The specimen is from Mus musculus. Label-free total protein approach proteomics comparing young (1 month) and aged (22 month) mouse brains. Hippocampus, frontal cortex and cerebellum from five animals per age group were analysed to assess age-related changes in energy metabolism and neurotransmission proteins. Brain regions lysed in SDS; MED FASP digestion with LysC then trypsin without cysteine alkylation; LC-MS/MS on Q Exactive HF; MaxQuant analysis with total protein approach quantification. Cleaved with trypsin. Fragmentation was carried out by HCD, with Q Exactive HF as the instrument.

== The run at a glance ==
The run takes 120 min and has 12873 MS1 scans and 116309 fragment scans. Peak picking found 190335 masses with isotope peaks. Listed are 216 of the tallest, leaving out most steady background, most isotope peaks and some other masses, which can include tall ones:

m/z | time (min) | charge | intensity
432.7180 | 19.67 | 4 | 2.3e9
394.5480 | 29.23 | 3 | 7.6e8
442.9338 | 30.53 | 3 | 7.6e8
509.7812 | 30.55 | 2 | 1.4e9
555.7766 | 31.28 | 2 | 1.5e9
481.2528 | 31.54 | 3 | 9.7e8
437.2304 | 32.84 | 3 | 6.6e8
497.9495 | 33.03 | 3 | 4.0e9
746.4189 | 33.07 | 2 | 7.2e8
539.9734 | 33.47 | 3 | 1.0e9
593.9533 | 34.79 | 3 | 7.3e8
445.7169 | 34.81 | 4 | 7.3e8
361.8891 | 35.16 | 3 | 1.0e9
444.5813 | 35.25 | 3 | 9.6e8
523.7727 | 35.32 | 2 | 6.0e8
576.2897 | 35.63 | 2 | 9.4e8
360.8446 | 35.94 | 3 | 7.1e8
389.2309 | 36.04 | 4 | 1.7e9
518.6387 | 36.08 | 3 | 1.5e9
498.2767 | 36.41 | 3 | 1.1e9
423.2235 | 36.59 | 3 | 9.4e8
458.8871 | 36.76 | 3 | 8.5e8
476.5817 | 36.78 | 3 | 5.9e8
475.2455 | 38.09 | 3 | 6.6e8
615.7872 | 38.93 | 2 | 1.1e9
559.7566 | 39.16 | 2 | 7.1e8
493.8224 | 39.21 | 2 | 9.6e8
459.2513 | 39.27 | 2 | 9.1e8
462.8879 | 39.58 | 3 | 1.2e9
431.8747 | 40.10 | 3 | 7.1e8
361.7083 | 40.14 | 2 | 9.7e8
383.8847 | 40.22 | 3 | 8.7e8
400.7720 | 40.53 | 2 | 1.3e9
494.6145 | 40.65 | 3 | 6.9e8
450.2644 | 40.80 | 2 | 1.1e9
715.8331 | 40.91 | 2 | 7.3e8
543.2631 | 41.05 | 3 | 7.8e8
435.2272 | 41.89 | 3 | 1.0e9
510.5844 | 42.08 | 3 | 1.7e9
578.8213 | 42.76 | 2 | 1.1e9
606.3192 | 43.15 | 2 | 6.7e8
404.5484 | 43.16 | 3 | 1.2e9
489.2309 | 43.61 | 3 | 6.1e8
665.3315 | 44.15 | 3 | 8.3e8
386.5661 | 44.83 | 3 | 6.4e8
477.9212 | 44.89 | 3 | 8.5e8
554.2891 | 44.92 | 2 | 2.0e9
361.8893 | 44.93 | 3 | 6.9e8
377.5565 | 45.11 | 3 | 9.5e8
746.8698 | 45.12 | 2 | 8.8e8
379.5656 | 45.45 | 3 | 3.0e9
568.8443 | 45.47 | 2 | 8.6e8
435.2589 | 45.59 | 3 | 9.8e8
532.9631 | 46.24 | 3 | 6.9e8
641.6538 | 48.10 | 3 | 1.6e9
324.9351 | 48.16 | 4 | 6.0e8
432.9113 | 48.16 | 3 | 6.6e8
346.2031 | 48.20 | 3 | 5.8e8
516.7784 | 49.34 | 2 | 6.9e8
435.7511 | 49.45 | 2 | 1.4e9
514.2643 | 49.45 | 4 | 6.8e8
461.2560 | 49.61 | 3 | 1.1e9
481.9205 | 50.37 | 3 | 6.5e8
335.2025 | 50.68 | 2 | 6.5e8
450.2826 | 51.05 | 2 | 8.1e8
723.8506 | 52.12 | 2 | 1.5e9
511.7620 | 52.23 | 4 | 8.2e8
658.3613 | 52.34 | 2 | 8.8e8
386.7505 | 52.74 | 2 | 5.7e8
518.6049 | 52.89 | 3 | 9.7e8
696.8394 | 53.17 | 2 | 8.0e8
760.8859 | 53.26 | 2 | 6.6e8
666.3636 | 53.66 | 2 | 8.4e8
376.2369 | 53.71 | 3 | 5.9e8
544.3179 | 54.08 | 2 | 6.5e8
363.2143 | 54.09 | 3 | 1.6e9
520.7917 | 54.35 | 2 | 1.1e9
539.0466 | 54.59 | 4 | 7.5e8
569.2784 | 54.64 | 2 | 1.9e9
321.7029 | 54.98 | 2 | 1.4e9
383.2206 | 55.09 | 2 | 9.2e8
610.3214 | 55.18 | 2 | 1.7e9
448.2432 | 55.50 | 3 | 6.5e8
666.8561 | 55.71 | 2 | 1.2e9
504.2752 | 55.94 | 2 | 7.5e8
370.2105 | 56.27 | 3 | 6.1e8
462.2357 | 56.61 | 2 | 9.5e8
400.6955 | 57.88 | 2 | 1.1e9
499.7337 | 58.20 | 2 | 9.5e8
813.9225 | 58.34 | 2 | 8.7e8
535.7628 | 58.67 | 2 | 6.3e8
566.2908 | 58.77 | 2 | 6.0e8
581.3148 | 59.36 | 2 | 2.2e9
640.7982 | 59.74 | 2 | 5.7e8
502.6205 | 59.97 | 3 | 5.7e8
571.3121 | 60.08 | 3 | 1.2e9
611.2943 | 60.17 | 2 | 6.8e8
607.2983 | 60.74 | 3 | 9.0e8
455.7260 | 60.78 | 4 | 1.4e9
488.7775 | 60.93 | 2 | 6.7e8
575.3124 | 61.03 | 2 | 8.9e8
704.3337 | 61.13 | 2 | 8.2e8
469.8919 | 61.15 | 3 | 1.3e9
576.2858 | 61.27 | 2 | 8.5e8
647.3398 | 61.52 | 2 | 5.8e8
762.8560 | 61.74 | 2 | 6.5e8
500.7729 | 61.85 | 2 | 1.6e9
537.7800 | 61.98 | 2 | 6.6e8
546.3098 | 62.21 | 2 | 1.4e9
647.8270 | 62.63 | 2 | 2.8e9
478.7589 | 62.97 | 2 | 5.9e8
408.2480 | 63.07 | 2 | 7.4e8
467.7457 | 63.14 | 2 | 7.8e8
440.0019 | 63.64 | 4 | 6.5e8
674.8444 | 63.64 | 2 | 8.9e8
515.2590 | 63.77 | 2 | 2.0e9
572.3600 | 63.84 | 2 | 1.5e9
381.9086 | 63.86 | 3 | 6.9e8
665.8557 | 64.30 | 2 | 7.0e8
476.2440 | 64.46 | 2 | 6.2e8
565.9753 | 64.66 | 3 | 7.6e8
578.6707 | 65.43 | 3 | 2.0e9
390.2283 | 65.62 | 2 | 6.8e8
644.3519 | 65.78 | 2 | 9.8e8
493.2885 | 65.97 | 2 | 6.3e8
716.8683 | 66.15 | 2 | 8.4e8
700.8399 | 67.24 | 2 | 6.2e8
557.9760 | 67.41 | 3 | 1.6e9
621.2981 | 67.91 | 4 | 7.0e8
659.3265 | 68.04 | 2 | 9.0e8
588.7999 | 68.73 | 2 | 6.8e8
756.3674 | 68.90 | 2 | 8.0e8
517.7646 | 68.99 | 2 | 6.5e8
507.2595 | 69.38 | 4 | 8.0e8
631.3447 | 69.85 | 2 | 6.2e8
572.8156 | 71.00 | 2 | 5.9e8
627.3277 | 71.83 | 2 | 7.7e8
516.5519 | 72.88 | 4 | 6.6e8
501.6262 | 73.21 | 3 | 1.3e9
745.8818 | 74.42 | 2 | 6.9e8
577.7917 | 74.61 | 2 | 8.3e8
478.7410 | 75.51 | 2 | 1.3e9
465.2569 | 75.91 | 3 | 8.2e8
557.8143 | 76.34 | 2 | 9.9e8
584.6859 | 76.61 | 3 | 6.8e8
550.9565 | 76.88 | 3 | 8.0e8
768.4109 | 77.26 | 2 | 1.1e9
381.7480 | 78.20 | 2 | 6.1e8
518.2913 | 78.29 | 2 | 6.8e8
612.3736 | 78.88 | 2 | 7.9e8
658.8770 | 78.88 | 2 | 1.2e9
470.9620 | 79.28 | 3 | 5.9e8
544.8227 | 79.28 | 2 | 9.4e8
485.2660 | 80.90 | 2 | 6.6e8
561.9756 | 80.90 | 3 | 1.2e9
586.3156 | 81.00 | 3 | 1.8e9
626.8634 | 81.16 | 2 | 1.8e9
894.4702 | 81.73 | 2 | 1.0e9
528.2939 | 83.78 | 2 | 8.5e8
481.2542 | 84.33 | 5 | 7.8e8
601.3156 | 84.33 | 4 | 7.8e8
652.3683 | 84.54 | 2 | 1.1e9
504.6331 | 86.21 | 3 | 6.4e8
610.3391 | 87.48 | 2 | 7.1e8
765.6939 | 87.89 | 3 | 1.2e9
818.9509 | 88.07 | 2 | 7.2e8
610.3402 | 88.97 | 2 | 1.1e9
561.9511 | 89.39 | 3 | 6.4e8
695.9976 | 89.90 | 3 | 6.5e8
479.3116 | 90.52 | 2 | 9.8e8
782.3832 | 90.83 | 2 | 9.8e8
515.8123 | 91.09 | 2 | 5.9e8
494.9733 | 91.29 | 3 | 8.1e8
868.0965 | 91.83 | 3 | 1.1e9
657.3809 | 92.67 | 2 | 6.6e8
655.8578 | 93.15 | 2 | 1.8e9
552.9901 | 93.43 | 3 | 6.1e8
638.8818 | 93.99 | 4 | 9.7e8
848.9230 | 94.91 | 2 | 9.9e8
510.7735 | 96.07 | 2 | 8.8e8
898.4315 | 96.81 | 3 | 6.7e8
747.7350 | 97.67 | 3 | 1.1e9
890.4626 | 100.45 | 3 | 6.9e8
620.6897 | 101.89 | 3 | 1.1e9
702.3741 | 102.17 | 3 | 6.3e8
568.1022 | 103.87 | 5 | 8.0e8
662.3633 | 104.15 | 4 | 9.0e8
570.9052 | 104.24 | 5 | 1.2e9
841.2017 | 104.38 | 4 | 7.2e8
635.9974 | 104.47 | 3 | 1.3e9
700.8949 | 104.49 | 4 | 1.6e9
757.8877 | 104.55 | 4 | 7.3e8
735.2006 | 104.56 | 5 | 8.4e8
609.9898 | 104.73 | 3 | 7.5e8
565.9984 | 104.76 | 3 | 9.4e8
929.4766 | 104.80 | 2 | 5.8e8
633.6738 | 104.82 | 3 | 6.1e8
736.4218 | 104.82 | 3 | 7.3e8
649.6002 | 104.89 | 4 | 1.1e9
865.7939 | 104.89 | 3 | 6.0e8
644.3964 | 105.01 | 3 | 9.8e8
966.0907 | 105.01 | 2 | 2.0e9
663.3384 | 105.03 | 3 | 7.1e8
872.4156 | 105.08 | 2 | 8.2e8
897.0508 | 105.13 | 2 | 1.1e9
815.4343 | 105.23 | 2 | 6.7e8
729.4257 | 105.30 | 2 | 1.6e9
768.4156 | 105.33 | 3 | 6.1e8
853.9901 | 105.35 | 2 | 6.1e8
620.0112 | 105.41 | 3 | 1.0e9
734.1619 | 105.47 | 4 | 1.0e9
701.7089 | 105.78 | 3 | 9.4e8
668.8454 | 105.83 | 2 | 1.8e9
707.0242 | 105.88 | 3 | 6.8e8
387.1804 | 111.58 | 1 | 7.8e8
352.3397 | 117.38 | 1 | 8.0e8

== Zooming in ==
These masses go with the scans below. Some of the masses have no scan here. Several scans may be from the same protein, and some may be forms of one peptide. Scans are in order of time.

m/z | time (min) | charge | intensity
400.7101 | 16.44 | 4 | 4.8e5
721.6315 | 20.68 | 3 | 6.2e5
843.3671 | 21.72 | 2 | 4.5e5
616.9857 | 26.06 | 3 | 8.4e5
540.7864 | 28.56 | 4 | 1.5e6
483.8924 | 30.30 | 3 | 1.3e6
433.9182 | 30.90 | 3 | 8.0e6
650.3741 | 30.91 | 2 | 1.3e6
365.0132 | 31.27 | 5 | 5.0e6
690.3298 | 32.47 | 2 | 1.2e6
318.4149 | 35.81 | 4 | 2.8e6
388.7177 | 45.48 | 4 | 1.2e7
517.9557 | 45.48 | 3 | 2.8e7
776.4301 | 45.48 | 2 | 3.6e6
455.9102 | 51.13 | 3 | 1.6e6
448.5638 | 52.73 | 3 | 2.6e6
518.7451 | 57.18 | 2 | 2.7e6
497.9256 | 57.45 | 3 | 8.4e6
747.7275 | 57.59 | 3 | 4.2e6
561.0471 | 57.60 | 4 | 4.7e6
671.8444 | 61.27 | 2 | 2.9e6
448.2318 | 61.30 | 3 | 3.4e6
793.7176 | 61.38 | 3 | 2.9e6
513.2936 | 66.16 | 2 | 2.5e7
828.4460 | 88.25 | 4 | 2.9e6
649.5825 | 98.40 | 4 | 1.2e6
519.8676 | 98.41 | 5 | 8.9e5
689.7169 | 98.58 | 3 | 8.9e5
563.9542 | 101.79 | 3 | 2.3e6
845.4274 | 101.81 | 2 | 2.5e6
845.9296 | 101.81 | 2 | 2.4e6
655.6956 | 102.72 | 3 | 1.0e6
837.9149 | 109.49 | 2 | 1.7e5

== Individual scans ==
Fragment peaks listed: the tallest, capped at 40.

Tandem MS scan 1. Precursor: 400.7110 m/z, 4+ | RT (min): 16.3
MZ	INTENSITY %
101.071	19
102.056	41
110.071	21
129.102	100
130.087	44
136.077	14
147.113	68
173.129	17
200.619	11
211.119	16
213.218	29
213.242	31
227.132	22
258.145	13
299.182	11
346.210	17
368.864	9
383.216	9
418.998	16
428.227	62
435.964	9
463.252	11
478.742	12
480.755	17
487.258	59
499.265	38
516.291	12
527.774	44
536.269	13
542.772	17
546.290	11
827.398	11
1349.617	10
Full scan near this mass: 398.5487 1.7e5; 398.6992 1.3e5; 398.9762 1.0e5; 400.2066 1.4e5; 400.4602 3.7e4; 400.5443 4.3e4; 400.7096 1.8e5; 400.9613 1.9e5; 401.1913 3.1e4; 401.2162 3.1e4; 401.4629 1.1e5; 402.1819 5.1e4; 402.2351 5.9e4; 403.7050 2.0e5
Best hit: ARAEAQARAEAEAQK
Confidence: 99%
Alternatives: none found
Identified fragments:
  101.071 Q immonium
  102.056 E immonium
  129.102 y1-H2O
  130.087 y1-NH3
  147.113 y1
  211.119 b2-NH3
  258.145 y2-NH3
  299.182 b3
  346.210 y3
  428.227 b4
  463.252 b9^2
  478.742 y9-NH3^2
  487.258 y9^2
  499.265 b5
  527.774 b10^2
  542.772 y10-NH3^2
  546.290 y5

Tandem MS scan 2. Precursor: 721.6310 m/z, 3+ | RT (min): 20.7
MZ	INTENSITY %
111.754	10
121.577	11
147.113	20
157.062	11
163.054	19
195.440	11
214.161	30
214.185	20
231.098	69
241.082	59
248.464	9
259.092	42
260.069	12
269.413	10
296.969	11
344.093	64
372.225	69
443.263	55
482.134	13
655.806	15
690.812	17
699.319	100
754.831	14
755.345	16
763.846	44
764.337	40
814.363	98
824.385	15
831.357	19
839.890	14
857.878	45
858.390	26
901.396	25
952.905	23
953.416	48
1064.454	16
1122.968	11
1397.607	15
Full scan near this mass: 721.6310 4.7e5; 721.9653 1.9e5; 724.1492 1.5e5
Best hit: EECSSTESTQQEHEDAPGAK
Confidence: 99%
Alternatives: none found
Identified fragments:
  147.113 y1
  231.098 a2
  241.082 b2-H2O
  259.092 b2
  344.093 b3-H2O
  372.225 y4
  443.263 y5
  655.806 y12^2
  690.812 y13-NH3^2
  699.319 y13^2
  754.831 y14-H2O^2
  763.846 y14^2
  814.363 y15^2
  824.385 y8
  857.878 y16^2
  901.396 y17^2
  952.905 y18^2
  953.416 y9
  1064.454 y10-NH3
  1397.607 y13

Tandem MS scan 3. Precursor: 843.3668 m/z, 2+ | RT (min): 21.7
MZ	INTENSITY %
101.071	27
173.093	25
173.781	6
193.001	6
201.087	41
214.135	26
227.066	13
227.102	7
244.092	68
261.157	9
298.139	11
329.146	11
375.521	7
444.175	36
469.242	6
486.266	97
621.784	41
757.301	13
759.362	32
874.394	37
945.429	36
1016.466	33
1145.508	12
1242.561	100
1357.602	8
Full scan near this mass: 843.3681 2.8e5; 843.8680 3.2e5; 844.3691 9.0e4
Best hit: AEQDPEAADSGEPQNK
Confidence: 99%
Alternatives: none found
Identified fragments:
  101.071 Q immonium
  173.093 a2
  201.087 b2
  227.102 internal-PE
  244.092 internal-QD
  261.157 y2
  298.139 internal-PEA
  329.146 b3
  444.175 b4
  469.242 y4-NH3
  486.266 y4
  621.784 y12^2
  759.362 y7
  874.394 y8
  945.429 y9
  1016.466 y10
  1145.508 y11
  1242.561 y12

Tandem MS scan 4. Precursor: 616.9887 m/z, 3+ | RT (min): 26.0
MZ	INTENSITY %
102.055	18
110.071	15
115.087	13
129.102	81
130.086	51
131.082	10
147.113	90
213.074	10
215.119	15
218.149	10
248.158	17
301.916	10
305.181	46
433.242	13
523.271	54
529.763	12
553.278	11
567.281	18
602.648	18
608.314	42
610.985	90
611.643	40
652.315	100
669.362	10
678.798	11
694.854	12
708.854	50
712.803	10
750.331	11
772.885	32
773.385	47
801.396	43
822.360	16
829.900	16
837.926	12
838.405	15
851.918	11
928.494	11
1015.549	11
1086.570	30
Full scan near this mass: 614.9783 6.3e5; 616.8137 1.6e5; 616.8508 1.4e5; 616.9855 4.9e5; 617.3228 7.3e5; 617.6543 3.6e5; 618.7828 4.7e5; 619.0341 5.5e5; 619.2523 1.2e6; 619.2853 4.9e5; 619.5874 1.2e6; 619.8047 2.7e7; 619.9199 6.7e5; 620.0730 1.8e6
Best hit: SSRTARIASDEEIQGTK
Confidence: 90%
Alternatives: none found
Identified fragments:
  102.055 E immonium
  129.102 y1-H2O
  130.086 y1-NH3
  147.113 y1
  248.158 y2
  305.181 y3
  433.242 y4
  523.271 b10^2
  610.985 prec-H2O^3
  652.315 b12^2
  708.854 b13^2
  772.885 b14^2
  773.385 b14^2 M+1
  801.396 b15^2
  851.918 b16^2

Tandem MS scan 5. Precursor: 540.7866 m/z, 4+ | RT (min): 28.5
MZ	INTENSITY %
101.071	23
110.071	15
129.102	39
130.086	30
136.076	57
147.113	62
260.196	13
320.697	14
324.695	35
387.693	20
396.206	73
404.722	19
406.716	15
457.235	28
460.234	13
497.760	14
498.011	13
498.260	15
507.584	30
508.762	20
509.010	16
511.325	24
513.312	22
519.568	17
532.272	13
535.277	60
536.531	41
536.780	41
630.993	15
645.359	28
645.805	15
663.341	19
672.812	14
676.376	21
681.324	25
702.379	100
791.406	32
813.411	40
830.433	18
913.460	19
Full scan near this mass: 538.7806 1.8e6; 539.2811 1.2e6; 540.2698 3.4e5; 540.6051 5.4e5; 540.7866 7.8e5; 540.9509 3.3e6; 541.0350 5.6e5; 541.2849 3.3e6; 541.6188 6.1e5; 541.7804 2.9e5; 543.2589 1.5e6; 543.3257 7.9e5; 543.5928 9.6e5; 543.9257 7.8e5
Best hit: none found
Part of the spectrum fits: KRDIYDQGGEQAIK, charge 3, m/z 540.95; its peaks: y1 147.113, y2 260.196, b4 513.312, y6 645.359, b5 676.376, y7 702.379, b6 791.406, y8 830.433

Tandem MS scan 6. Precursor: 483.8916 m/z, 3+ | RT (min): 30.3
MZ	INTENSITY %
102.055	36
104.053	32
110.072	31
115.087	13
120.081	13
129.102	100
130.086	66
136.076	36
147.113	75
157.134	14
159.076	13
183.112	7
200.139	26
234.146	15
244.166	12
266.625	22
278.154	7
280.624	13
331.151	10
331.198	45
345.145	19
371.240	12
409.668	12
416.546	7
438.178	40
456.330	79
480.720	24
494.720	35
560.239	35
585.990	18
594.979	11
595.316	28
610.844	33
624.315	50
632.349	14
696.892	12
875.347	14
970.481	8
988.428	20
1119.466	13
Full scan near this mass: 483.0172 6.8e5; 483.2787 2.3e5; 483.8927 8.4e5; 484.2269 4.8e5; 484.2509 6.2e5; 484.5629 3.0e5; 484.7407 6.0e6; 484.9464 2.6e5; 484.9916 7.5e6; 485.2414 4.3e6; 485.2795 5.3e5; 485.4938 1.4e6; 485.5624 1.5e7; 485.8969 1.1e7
Best hit: YRCHEEGLMPSK
Confidence: 99%
Alternatives: none found
Identified fragments:
  102.055 E immonium
  104.053 M immonium
  110.072 H immonium
  129.102 y1-H2O
  130.086 y1-NH3
  136.076 Y immonium
  147.113 y1
  234.146 y2
  280.624 b4^2
  331.198 y3
  345.145 b5^2
  409.668 b6^2
  438.178 b7^2
  494.720 b8^2
  560.239 b4
  632.349 y6
  875.347 b7
  988.428 b8
  1119.466 b9

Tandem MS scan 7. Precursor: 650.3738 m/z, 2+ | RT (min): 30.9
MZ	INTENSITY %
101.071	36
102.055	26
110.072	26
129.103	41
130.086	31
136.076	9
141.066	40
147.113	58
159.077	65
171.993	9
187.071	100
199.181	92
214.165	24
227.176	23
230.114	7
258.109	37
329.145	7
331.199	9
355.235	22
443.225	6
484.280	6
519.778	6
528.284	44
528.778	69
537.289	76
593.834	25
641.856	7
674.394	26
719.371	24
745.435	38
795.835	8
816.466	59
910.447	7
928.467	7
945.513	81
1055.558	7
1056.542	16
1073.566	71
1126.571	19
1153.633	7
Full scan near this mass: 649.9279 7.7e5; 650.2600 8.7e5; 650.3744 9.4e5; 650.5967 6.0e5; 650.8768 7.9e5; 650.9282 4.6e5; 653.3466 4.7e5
Best hit: LIQEAAGRSNLK
Confidence: 99%
Alternatives: none found
Identified fragments:
  101.071 Q immonium
  102.055 E immonium
  129.103 y1-H2O
  130.086 y1-NH3
  147.113 y1
  199.181 a2
  227.176 b2
  230.114 internal-QE-CO
  258.109 internal-QE
  329.145 internal-QEA
  355.235 b3
  484.280 b4
  528.284 y10-H2O^2
  528.778 y10-NH3^2
  537.289 y10^2
  593.834 y11^2
  641.856 prec-NH3^2
  674.394 y6
  745.435 y7
  816.466 y8
  945.513 y9
  1055.558 y10-H2O
  1056.542 y10-NH3
  1073.566 y10
  1153.633 b11

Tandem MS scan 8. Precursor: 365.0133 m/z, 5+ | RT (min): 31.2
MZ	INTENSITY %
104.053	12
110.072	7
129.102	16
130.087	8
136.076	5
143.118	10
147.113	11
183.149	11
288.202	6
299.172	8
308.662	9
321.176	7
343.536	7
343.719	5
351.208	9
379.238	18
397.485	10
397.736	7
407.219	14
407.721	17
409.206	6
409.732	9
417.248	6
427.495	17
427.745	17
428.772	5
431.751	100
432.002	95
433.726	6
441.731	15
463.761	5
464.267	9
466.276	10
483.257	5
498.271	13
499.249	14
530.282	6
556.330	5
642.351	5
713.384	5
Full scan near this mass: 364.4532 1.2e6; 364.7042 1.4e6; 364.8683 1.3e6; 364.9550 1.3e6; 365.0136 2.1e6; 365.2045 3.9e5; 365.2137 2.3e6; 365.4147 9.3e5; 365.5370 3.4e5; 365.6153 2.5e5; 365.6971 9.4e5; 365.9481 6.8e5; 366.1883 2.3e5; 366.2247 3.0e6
Best hit: not identified

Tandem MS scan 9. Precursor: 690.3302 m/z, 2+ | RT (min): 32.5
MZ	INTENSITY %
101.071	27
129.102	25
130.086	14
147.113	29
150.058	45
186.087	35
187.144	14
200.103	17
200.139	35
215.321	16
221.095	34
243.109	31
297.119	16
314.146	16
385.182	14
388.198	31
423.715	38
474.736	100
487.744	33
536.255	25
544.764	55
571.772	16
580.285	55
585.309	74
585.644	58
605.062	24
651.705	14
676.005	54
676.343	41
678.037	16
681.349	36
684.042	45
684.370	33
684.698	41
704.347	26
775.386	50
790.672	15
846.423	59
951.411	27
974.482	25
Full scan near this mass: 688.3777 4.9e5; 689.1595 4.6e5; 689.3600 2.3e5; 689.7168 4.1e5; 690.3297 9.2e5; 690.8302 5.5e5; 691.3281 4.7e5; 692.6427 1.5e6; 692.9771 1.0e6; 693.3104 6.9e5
Best hit: NPHVQQAAQNAAM
Confidence: 99%
Alternatives: none found
Identified fragments:
  101.071 Q immonium
  150.058 y1
  221.095 y2
  314.146 internal-AQN
  385.182 internal-AAQN
  388.198 b7^2
  423.715 b8^2
  487.744 b9^2
  536.255 b10-NH3^2
  544.764 b10^2
  571.772 b11-NH3^2
  580.285 b11^2
  704.347 b6
  775.386 b7
  846.423 b8
  974.482 b9

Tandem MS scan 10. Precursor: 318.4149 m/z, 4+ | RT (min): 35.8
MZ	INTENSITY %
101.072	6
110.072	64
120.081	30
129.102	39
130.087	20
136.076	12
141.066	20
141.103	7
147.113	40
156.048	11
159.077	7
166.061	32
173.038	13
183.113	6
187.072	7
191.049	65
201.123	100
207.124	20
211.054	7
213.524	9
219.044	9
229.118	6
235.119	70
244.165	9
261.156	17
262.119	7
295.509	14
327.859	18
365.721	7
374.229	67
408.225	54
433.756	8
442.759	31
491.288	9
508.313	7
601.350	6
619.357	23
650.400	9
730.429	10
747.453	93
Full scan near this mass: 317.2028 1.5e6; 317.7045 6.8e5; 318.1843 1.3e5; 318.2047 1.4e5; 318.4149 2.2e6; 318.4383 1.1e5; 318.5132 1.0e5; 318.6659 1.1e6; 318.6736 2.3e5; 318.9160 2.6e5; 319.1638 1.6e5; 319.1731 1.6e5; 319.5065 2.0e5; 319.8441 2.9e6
Best hit: ADCPHPIRFSK
Confidence: 99%
Alternatives: none found
Identified fragments:
  110.072 H immonium
  120.081 F immonium
  129.102 y1-H2O
  130.087 y1-NH3
  147.113 y1
  159.077 a2
  187.072 b2
  191.049 internal-DC-CO
  207.124 internal-PH-CO
  219.044 internal-DC
  235.119 internal-PH
  295.509 y7^3
  327.859 y8^3
  374.229 y6^2
  433.756 y7-H2O^2
  442.759 y7^2
  491.288 y8^2
  601.350 internal-PIRFS
  650.400 y5
  730.429 y6-NH3
  747.453 y6

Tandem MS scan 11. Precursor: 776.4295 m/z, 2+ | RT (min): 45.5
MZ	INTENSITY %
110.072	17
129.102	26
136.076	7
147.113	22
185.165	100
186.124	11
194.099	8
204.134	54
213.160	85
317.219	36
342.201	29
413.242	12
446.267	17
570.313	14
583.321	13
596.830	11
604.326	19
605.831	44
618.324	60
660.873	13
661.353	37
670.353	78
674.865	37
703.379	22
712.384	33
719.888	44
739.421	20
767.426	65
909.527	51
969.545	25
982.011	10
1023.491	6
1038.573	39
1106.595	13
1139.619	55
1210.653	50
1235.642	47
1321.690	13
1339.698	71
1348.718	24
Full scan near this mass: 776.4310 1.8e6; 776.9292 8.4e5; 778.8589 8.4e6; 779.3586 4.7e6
Best hit: LVEATEGLRHEIGK
Confidence: 99%
Alternatives: none found
Identified fragments:
  110.072 H immonium
  129.102 y1-H2O
  147.113 y1
  185.165 a2
  186.124 y2-H2O
  204.134 y2
  213.160 b2
  317.219 y3
  342.201 b3
  413.242 b4
  446.267 y4
  570.313 y10^2
  583.321 y5
  596.830 y11-H2O^2
  605.831 y11^2
  618.324 b11^2
  661.353 y12-H2O^2
  670.353 y12^2
  674.865 b12^2
  703.379 b13^2
  719.888 y13^2
  739.421 y6
  767.426 prec-H2O^2
  909.527 y8
  969.545 b9
  1038.573 y9
  1106.595 b10
  1139.619 y10
  1210.653 y11
  1235.642 b11
  1321.690 y12-H2O
  1339.698 y12
  1348.718 b12

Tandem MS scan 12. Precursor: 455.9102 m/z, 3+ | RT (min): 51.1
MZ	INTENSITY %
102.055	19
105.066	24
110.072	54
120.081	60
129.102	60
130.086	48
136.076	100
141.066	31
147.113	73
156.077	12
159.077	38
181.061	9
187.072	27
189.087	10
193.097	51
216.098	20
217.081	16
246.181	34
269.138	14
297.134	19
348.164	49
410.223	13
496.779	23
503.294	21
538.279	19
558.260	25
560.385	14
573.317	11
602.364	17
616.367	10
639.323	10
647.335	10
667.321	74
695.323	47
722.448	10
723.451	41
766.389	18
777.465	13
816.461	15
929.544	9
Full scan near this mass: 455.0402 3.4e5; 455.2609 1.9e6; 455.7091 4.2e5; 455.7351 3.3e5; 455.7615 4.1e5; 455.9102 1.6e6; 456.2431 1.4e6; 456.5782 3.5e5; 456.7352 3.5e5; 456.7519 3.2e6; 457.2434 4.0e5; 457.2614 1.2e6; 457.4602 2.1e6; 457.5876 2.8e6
Best hit: GYSELDVVAERK
Confidence: 90%
Alternatives: none found
Identified fragments:
  102.055 E immonium
  129.102 y1-H2O
  130.086 y1-NH3
  136.076 Y immonium
  147.113 y1
  193.097 a2
  503.294 y4
  573.317 y10^2
  602.364 y5
  816.461 y7
  929.544 y8

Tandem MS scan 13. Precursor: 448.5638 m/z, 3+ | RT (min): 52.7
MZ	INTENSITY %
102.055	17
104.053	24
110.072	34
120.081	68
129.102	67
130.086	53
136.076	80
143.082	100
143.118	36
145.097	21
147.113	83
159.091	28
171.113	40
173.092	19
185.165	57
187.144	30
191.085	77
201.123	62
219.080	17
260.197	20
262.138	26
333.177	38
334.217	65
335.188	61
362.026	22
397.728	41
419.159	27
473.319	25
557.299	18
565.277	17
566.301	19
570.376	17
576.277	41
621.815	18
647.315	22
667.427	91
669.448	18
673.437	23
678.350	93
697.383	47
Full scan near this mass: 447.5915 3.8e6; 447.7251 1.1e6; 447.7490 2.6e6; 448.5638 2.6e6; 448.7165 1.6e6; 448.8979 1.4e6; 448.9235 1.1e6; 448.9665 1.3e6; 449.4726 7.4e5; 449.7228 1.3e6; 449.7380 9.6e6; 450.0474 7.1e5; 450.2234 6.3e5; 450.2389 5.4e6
Best hit: TLRYYAGWADK
Confidence: 99%
Alternatives: none found
Identified fragments:
  129.102 y1-H2O
  130.086 y1-NH3
  136.076 Y immonium
  147.113 y1
  159.091 W immonium
  187.144 a2
  262.138 y2
  333.177 y3
  565.277 y9^2
  576.277 y5
  621.815 y10^2
  647.315 y6

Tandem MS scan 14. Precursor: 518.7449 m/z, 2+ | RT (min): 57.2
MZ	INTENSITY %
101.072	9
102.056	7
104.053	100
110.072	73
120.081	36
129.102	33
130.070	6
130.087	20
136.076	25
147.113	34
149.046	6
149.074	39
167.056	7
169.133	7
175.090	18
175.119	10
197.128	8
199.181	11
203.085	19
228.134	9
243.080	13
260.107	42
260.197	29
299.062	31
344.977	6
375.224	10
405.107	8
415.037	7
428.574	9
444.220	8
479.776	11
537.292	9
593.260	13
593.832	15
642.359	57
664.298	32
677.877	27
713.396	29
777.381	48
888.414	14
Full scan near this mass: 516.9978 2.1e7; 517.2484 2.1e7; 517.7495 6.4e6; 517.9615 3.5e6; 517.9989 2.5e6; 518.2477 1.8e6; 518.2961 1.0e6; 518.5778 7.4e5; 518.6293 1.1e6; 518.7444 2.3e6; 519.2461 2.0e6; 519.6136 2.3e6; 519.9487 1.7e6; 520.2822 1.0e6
Best hit: MQLACDDLK
Confidence: 99%
Alternatives: none found
Identified fragments:
  101.072 Q immonium
  104.053 M immonium
  129.102 y1-H2O
  130.087 y1-NH3
  147.113 y1
  243.080 b2-NH3
  260.107 b2
  260.197 y2
  375.224 y3
  405.107 internal-ACDD
  593.260 y5
  664.298 y6
  777.381 y7
  888.414 y8-NH3

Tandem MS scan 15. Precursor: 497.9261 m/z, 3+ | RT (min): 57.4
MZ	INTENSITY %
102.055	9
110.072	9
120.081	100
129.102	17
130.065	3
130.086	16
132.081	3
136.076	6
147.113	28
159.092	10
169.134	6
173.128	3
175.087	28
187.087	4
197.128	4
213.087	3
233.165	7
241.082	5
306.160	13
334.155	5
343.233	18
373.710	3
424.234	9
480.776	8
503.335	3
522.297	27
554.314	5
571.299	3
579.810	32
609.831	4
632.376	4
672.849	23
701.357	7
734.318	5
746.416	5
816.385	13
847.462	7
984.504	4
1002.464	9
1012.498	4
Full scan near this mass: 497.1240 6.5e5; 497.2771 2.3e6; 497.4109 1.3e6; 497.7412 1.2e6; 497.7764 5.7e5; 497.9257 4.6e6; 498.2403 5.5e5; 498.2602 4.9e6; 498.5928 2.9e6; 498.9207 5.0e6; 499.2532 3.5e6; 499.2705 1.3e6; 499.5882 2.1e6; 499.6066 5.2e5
Best hit: FWDTRNVTEPVK
Confidence: 90%
Alternatives: none found
Identified fragments:
  102.055 E immonium
  120.081 F immonium
  129.102 y1-H2O
  130.086 y1-NH3
  147.113 y1
  159.092 W immonium
  169.134 internal-PV-CO
  197.128 internal-PV
  306.160 a2
  334.155 b2
  343.233 y3
  522.297 y9^2
  571.299 y10-NH3^2
  579.810 y10^2
  672.849 y11^2

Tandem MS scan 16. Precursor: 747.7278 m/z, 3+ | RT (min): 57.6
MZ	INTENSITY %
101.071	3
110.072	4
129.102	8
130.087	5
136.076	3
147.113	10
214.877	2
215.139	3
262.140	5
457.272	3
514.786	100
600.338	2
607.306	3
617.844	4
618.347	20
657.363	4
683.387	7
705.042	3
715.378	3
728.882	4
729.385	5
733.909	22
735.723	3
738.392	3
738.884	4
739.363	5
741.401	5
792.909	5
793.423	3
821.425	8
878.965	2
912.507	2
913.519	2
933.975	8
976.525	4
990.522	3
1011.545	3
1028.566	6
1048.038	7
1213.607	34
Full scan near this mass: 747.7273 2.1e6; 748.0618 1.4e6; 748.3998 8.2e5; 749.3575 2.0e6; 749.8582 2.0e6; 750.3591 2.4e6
Best hit: RRIVGSPFDPTTEQGPQIDK
Confidence: 90%
Alternatives: none found
Identified fragments:
  101.071 Q immonium
  129.102 y1-H2O
  130.087 y1-NH3
  147.113 y1
  262.140 y2
  457.272 b8^2
  514.786 b9^2
  600.338 y5
  607.306 y11^2
  657.363 y6
  728.882 b13^2
  729.385 b13^2 M+1
  792.909 b14^2
  821.425 b15^2
  933.975 b17^2
  990.522 b18^2
  1011.545 b9-NH3
  1028.566 b9
  1048.038 b19^2
  1213.607 y11

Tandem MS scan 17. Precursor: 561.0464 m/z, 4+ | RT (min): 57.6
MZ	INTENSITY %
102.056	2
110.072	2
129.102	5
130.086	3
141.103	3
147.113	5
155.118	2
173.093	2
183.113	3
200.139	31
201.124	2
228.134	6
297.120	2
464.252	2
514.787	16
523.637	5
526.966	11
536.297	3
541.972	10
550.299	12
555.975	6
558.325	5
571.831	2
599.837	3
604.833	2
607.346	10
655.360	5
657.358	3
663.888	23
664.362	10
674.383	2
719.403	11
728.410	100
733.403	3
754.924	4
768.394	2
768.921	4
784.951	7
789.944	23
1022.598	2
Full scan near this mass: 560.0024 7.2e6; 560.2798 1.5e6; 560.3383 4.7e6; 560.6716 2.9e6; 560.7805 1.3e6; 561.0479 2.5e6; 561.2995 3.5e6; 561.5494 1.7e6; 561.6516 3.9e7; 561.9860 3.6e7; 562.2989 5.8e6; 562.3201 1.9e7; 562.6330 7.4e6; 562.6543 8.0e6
Same neutral mass as scan 16, at another charge and at about the same time. The peaks in common include that scan's b9^2, y1 and y6.
Best hit: RRIVGSPFDPTTEQGPQIDK
Confidence: 60%
Alternatives: none found
Identified fragments:
  102.056 E immonium
  129.102 y1-H2O
  130.086 y1-NH3
  147.113 y1
  514.787 b9^2
  604.833 b11-H2O^2
  655.360 b12-H2O^2
  657.358 y6
  664.362 b12^2
  768.394 y7-NH3

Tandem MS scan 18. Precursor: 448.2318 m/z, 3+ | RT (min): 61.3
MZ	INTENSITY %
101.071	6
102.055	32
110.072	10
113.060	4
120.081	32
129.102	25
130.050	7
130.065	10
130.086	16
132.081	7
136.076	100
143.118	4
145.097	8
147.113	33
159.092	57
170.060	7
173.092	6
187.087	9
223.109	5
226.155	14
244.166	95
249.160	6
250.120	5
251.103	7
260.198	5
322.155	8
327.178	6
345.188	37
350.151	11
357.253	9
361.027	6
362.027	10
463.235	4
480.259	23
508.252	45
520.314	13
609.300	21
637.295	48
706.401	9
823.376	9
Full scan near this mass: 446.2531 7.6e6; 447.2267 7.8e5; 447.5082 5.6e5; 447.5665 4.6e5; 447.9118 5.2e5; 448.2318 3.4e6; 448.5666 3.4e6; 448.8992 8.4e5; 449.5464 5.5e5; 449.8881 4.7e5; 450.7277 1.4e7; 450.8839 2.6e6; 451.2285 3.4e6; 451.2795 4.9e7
Best hit: RTSYEWYIPK
Confidence: 99%
Alternatives: none found
Identified fragments:
  102.055 E immonium
  129.102 y1-H2O
  130.086 y1-NH3
  136.076 Y immonium
  147.113 y1
  159.092 W immonium
  223.109 internal-SY-CO
  226.155 y2-H2O
  244.166 y2
  251.103 internal-SY
  322.155 internal-WY-CO
  327.178 b3-H2O
  345.188 b3
  350.151 internal-WY
  357.253 y3
  463.235 internal-WYI
  480.259 a4
  508.252 b4
  520.314 y4
  609.300 a5
  637.295 b5
  706.401 y5
  823.376 b6

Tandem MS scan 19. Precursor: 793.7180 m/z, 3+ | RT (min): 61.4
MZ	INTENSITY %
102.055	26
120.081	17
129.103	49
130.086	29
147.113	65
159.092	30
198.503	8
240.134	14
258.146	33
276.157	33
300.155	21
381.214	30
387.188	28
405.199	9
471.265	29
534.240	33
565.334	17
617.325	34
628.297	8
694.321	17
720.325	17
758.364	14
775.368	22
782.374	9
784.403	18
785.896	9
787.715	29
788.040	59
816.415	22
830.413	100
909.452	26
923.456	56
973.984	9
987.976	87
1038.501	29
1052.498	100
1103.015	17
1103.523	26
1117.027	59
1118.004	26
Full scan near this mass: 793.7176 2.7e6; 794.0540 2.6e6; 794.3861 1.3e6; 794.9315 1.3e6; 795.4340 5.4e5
Best hit: GLERTIRDNFGGGNTAWEEEK
Confidence: 90%
Alternatives: none found
Identified fragments:
  102.055 E immonium
  120.081 F immonium
  129.103 y1-H2O
  130.086 y1-NH3
  147.113 y1
  159.092 W immonium
  258.146 y2-H2O
  276.157 y2
  300.155 b3
  387.188 y3-H2O
  405.199 y3
  471.265 b8^2
  534.240 y4
  720.325 y5
  785.896 b15-H2O^2
  787.715 prec-H2O^3
  788.040 prec-NH3^3
  830.413 b16^2
  923.456 b17^2
  987.976 b18^2
  1052.498 b19^2
  1117.027 b20^2

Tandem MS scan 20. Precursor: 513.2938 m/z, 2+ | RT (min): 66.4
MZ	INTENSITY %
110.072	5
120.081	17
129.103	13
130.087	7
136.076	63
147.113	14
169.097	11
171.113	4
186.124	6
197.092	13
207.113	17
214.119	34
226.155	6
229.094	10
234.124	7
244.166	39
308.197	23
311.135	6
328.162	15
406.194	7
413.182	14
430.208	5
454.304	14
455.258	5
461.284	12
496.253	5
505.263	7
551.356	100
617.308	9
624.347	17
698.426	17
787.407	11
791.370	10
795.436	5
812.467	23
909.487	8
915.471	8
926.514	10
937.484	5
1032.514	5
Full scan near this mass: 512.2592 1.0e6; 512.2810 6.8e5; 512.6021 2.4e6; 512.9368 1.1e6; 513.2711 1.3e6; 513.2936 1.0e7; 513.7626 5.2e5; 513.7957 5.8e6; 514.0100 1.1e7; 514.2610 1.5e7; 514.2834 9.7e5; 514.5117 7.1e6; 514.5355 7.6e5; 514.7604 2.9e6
Best hit: VNNFPPLPK
Confidence: 99%
Alternatives: none found
Identified fragments:
  120.081 F immonium
  129.103 y1-H2O
  130.087 y1-NH3
  147.113 y1
  186.124 a2
  197.092 b2-NH3
  214.119 b2
  226.155 y2-H2O
  229.094 internal-NN
  244.166 y2
  308.197 internal-PPL
  311.135 b3-NH3
  328.162 b3
  454.304 y4
  551.356 y5
  698.426 y6
  795.436 y7-NH3
  812.467 y7
  909.487 y8-NH3
  926.514 y8
Likely co-fragmented peptide: AYQDRYLDLGAYYSARK, charge 4, m/z 514.01; its peaks: y4 461.284, y5 624.347, y6 787.407, y8 915.471

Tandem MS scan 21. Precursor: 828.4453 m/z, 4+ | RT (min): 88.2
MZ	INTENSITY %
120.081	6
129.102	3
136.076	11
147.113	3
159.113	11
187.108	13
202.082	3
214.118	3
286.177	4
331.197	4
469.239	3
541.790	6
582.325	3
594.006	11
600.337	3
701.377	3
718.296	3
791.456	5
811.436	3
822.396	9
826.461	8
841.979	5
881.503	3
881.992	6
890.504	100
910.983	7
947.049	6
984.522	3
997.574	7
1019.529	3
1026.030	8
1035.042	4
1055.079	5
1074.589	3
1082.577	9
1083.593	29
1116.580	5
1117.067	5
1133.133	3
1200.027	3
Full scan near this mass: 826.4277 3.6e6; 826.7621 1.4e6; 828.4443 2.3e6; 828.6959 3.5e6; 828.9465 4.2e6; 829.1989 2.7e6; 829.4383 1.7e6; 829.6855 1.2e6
Best hit: SVVNSITGSSNVGDTLPTGQLSNIPWRRAGVK
Confidence: 90%
Alternatives: none found
Identified fragments:
  129.102 y1-H2O
  147.113 y1
  159.113 a2
  187.108 b2
  202.082 internal-NS
  214.118 internal-VN
  286.177 b3
  469.239 b5-H2O
  582.325 b6-H2O
  594.006 y16^3
  600.337 b6
  701.377 b7
  791.456 y14^2
  841.979 y15^2
  881.503 y16-H2O^2
  881.992 y16-NH3^2
  890.504 y16^2
  947.049 y17^2
  997.574 y18^2
  1055.079 y19^2
  1074.589 y20-H2O^2
  1083.593 y20^2
  1133.133 y21^2

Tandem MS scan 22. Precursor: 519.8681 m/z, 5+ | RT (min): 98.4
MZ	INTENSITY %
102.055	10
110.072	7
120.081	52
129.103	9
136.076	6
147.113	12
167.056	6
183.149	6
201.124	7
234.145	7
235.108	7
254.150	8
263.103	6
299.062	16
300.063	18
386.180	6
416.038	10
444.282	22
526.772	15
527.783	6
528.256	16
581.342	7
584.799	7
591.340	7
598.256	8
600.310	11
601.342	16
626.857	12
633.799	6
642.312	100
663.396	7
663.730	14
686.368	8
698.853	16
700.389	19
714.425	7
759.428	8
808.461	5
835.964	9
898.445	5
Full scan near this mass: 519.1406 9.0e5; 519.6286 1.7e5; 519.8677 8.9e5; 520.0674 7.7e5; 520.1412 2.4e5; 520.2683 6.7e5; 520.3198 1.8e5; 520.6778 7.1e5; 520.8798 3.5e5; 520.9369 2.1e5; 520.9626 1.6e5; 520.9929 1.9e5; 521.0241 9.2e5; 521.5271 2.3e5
Best hit: NRDPDGRMLLDIFDENLHPLSK
Confidence: 99%
Alternatives: none found
Identified fragments:
  102.055 E immonium
  110.072 H immonium
  120.081 F immonium
  129.103 y1-H2O
  147.113 y1
  201.124 internal-LS
  234.145 y2
  235.108 internal-FD-CO
  263.103 internal-FD
  386.180 b3
  444.282 y4
  526.772 y9^2
  528.256 b9^2
  581.342 y5
  584.799 b10^2
  598.256 b5
  600.310 y10^2
  633.799 b11-NH3^2
  642.312 b11^2
  698.853 b12^2
  808.461 y7

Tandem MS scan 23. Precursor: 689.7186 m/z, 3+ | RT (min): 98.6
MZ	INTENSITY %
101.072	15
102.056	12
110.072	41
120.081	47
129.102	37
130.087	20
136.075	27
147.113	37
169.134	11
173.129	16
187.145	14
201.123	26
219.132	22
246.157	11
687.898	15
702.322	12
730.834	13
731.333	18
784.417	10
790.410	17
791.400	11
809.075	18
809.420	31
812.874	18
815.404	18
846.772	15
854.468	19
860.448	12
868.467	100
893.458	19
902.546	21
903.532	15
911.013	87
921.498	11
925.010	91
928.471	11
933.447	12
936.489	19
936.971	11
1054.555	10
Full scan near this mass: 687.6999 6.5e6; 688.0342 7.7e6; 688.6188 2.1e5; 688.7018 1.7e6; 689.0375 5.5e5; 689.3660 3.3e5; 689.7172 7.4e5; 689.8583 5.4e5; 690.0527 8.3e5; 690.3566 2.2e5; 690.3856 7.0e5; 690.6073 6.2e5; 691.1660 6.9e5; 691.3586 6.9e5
Best hit: RSASADNLILPRWSPAIIS
Confidence: 90%
Alternatives: none found
Identified fragments:
  201.123 y2-H2O
  219.132 y2
  702.322 b7
  784.417 b14^2
  815.404 b8
  868.467 b16^2
  925.010 b17^2
  928.471 b9

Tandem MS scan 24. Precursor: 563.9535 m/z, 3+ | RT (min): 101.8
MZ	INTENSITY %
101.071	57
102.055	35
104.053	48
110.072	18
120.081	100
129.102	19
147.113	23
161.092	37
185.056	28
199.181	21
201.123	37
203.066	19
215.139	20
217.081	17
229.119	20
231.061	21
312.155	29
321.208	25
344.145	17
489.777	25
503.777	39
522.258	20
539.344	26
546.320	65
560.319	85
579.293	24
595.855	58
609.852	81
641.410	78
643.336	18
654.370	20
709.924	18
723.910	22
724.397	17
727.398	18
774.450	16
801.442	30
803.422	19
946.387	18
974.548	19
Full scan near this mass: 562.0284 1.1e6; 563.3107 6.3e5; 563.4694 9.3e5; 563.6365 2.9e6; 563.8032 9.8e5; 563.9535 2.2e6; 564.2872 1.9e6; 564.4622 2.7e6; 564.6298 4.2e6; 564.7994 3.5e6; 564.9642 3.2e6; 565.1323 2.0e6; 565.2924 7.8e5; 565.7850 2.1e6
Best hit: LSEVEESINRLMQAA
Confidence: 90%
Alternatives: none found
Identified fragments:
  101.071 Q immonium
  102.055 E immonium
  104.053 M immonium
  161.092 y2
  201.123 b2
  312.155 b3-H2O
  579.293 b10^2
  803.422 y7

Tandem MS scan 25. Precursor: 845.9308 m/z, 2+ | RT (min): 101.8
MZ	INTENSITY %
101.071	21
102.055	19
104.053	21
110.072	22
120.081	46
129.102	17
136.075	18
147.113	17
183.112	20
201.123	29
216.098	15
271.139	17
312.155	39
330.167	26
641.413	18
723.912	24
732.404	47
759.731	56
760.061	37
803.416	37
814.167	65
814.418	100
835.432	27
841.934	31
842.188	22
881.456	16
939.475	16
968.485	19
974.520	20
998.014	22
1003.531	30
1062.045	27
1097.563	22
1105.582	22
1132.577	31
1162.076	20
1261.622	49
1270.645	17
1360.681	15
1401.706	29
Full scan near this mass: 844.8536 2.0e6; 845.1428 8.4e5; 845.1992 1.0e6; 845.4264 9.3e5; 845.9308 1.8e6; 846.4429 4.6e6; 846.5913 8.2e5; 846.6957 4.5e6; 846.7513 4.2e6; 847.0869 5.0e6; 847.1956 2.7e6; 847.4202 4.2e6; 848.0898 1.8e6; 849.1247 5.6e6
Best hit: LSEVEESINRLMQAA picked at isotope +1
Confidence: 99%
Alternatives: none found
Identified fragments:
  101.071 Q immonium
  102.055 E immonium
  104.053 M immonium
  183.112 b2-H2O
  201.123 b2
  271.139 y3-H2O
  312.155 b3-H2O
  330.167 b3
  803.416 y7
  1003.531 y9
  1132.577 y10
  1261.622 y11
  1270.645 b11
  1360.681 y12
  1401.706 b12

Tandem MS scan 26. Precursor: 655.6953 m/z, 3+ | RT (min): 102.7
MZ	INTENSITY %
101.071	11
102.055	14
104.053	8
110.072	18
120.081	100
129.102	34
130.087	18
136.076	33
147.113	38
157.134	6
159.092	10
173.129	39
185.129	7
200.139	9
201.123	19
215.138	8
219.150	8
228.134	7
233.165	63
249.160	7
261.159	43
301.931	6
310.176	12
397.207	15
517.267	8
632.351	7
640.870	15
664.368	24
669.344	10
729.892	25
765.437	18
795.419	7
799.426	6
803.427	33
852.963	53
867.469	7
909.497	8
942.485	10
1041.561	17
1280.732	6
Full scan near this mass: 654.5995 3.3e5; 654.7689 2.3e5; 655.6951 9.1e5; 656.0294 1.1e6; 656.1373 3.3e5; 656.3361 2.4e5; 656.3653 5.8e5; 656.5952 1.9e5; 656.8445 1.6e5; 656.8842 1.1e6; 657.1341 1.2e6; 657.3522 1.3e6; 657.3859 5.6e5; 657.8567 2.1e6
Best hit: FLVFPRPVCLEPGISYK
Confidence: 99%
Alternatives: none found
Identified fragments:
  102.055 E immonium
  120.081 F immonium
  129.102 y1-H2O
  130.087 y1-NH3
  136.076 Y immonium
  147.113 y1
  173.129 internal-IS-CO
  201.123 internal-IS
  233.165 a2
  261.159 b2
  310.176 y2
  397.207 y3
  664.368 y6
  729.892 y13^2
  803.427 y14^2
  852.963 y15^2
  909.497 y16^2
  1041.561 b9-H2O

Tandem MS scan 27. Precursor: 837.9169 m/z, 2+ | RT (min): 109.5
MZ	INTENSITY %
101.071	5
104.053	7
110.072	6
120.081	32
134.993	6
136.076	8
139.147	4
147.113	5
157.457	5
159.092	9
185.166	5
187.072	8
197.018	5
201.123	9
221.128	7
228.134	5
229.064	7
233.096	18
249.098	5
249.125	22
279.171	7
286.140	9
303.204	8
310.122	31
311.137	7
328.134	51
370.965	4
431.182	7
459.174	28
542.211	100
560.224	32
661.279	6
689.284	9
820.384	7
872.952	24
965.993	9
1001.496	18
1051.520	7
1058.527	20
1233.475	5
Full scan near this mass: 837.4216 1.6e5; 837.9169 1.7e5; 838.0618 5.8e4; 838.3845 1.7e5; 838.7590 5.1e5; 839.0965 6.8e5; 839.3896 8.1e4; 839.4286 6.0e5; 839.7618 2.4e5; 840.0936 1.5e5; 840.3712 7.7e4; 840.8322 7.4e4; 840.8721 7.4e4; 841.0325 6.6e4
Best hit: unidentified

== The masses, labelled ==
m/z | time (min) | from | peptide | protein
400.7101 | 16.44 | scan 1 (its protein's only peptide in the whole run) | ARAEAQARAEAEAQK | Lmo7 (rests on one peptide)
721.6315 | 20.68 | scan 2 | EECSSTESTQQEHEDAPGAK | Phldb1
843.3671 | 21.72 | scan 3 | AEQDPEAADSGEPQNK | Terf2ip
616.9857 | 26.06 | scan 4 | SSRTARIASDEEIQGTK | Palld
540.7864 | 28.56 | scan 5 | unknown | -
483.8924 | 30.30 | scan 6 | YRCHEEGLMPSK | Lamb2
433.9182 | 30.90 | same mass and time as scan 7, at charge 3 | LIQEAAGRSNLK | Aldh1a2
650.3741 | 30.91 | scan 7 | LIQEAAGRSNLK | Aldh1a2
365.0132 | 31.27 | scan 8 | unknown | -
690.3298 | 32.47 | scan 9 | NPHVQQAAQNAAM | Scamp5
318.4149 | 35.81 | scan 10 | ADCPHPIRFSK | Trappc11
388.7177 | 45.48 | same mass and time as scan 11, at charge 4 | LVEATEGLRHEIGK | Lamb2
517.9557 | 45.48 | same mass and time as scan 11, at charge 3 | LVEATEGLRHEIGK | Lamb2
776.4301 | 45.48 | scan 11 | LVEATEGLRHEIGK | Lamb2
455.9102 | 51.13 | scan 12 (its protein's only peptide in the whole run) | GYSELDVVAERK | Spata2 (rests on one peptide)
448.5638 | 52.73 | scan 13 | TLRYYAGWADK | Aldh1a2
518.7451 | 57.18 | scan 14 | MQLACDDLK | Ttc39c
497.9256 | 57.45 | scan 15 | FWDTRNVTEPVK | Eipr1
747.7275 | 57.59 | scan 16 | RRIVGSPFDPTTEQGPQIDK | Aldh1a2
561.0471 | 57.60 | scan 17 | RRIVGSPFDPTTEQGPQIDK (uncertain) | Aldh1a2, if the peptide is right
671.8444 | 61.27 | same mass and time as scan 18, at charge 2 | RTSYEWYIPK | Trappc11
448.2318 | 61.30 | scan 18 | RTSYEWYIPK | Trappc11
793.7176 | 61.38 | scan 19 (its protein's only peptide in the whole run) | GLERTIRDNFGGGNTAWEEEK | Creld1 (rests on one peptide)
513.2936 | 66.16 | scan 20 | VNNFPPLPK | Scamp5
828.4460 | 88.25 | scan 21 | SVVNSITGSSNVGDTLPTGQLSNIPWRRAGVK | Ap3m1
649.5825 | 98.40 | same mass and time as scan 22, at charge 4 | NRDPDGRMLLDIFDENLHPLSK | Ccny
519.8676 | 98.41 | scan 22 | NRDPDGRMLLDIFDENLHPLSK | Ccny
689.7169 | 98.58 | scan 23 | RSASADNLILPRWSPAIIS | Ccny
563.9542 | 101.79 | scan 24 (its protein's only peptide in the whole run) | LSEVEESINRLMQAA | Commd1 (rests on one peptide)
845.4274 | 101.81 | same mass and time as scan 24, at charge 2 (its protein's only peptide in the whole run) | LSEVEESINRLMQAA | Commd1 (rests on one peptide)
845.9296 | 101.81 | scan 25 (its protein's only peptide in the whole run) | LSEVEESINRLMQAA picked at isotope +1 | Commd1 (rests on one peptide)
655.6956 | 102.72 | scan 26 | FLVFPRPVCLEPGISYK | Lamb2
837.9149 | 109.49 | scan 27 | unknown | -

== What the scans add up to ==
- Scans 6, 11 and 26: 3 peptides of Laminin subunit beta-2 (Lamb2, Q61292). These scans cover residues 677-693, 748-759 and 1259-1272 of its 1799 residues.
- Scans 7, 13 and 16: 3 peptides of Retinal dehydrogenase 2 (Aldh1a2, Q62148). These scans cover residues 146-156, 270-281 and 346-365 of its 518 residues. Scan 17 may belong here too.
- Scans 9 and 20: 2 peptides of Secretory carrier-associated membrane protein 5 (Scamp5, Q9JKD3). These scans cover residues 5-13 and 197-209 of its 235 residues.
- Scans 10 and 18: 2 peptides of Trafficking protein particle complex subunit 11 (Trappc11, B2RXC1). These scans cover residues 69-78 and 613-623 of its 1133 residues.
- Scans 22 and 23: 2 peptides of Cyclin-Y (Ccny, Q8BGU5). These scans cover residues 133-154 and 323-341 of its 341 residues.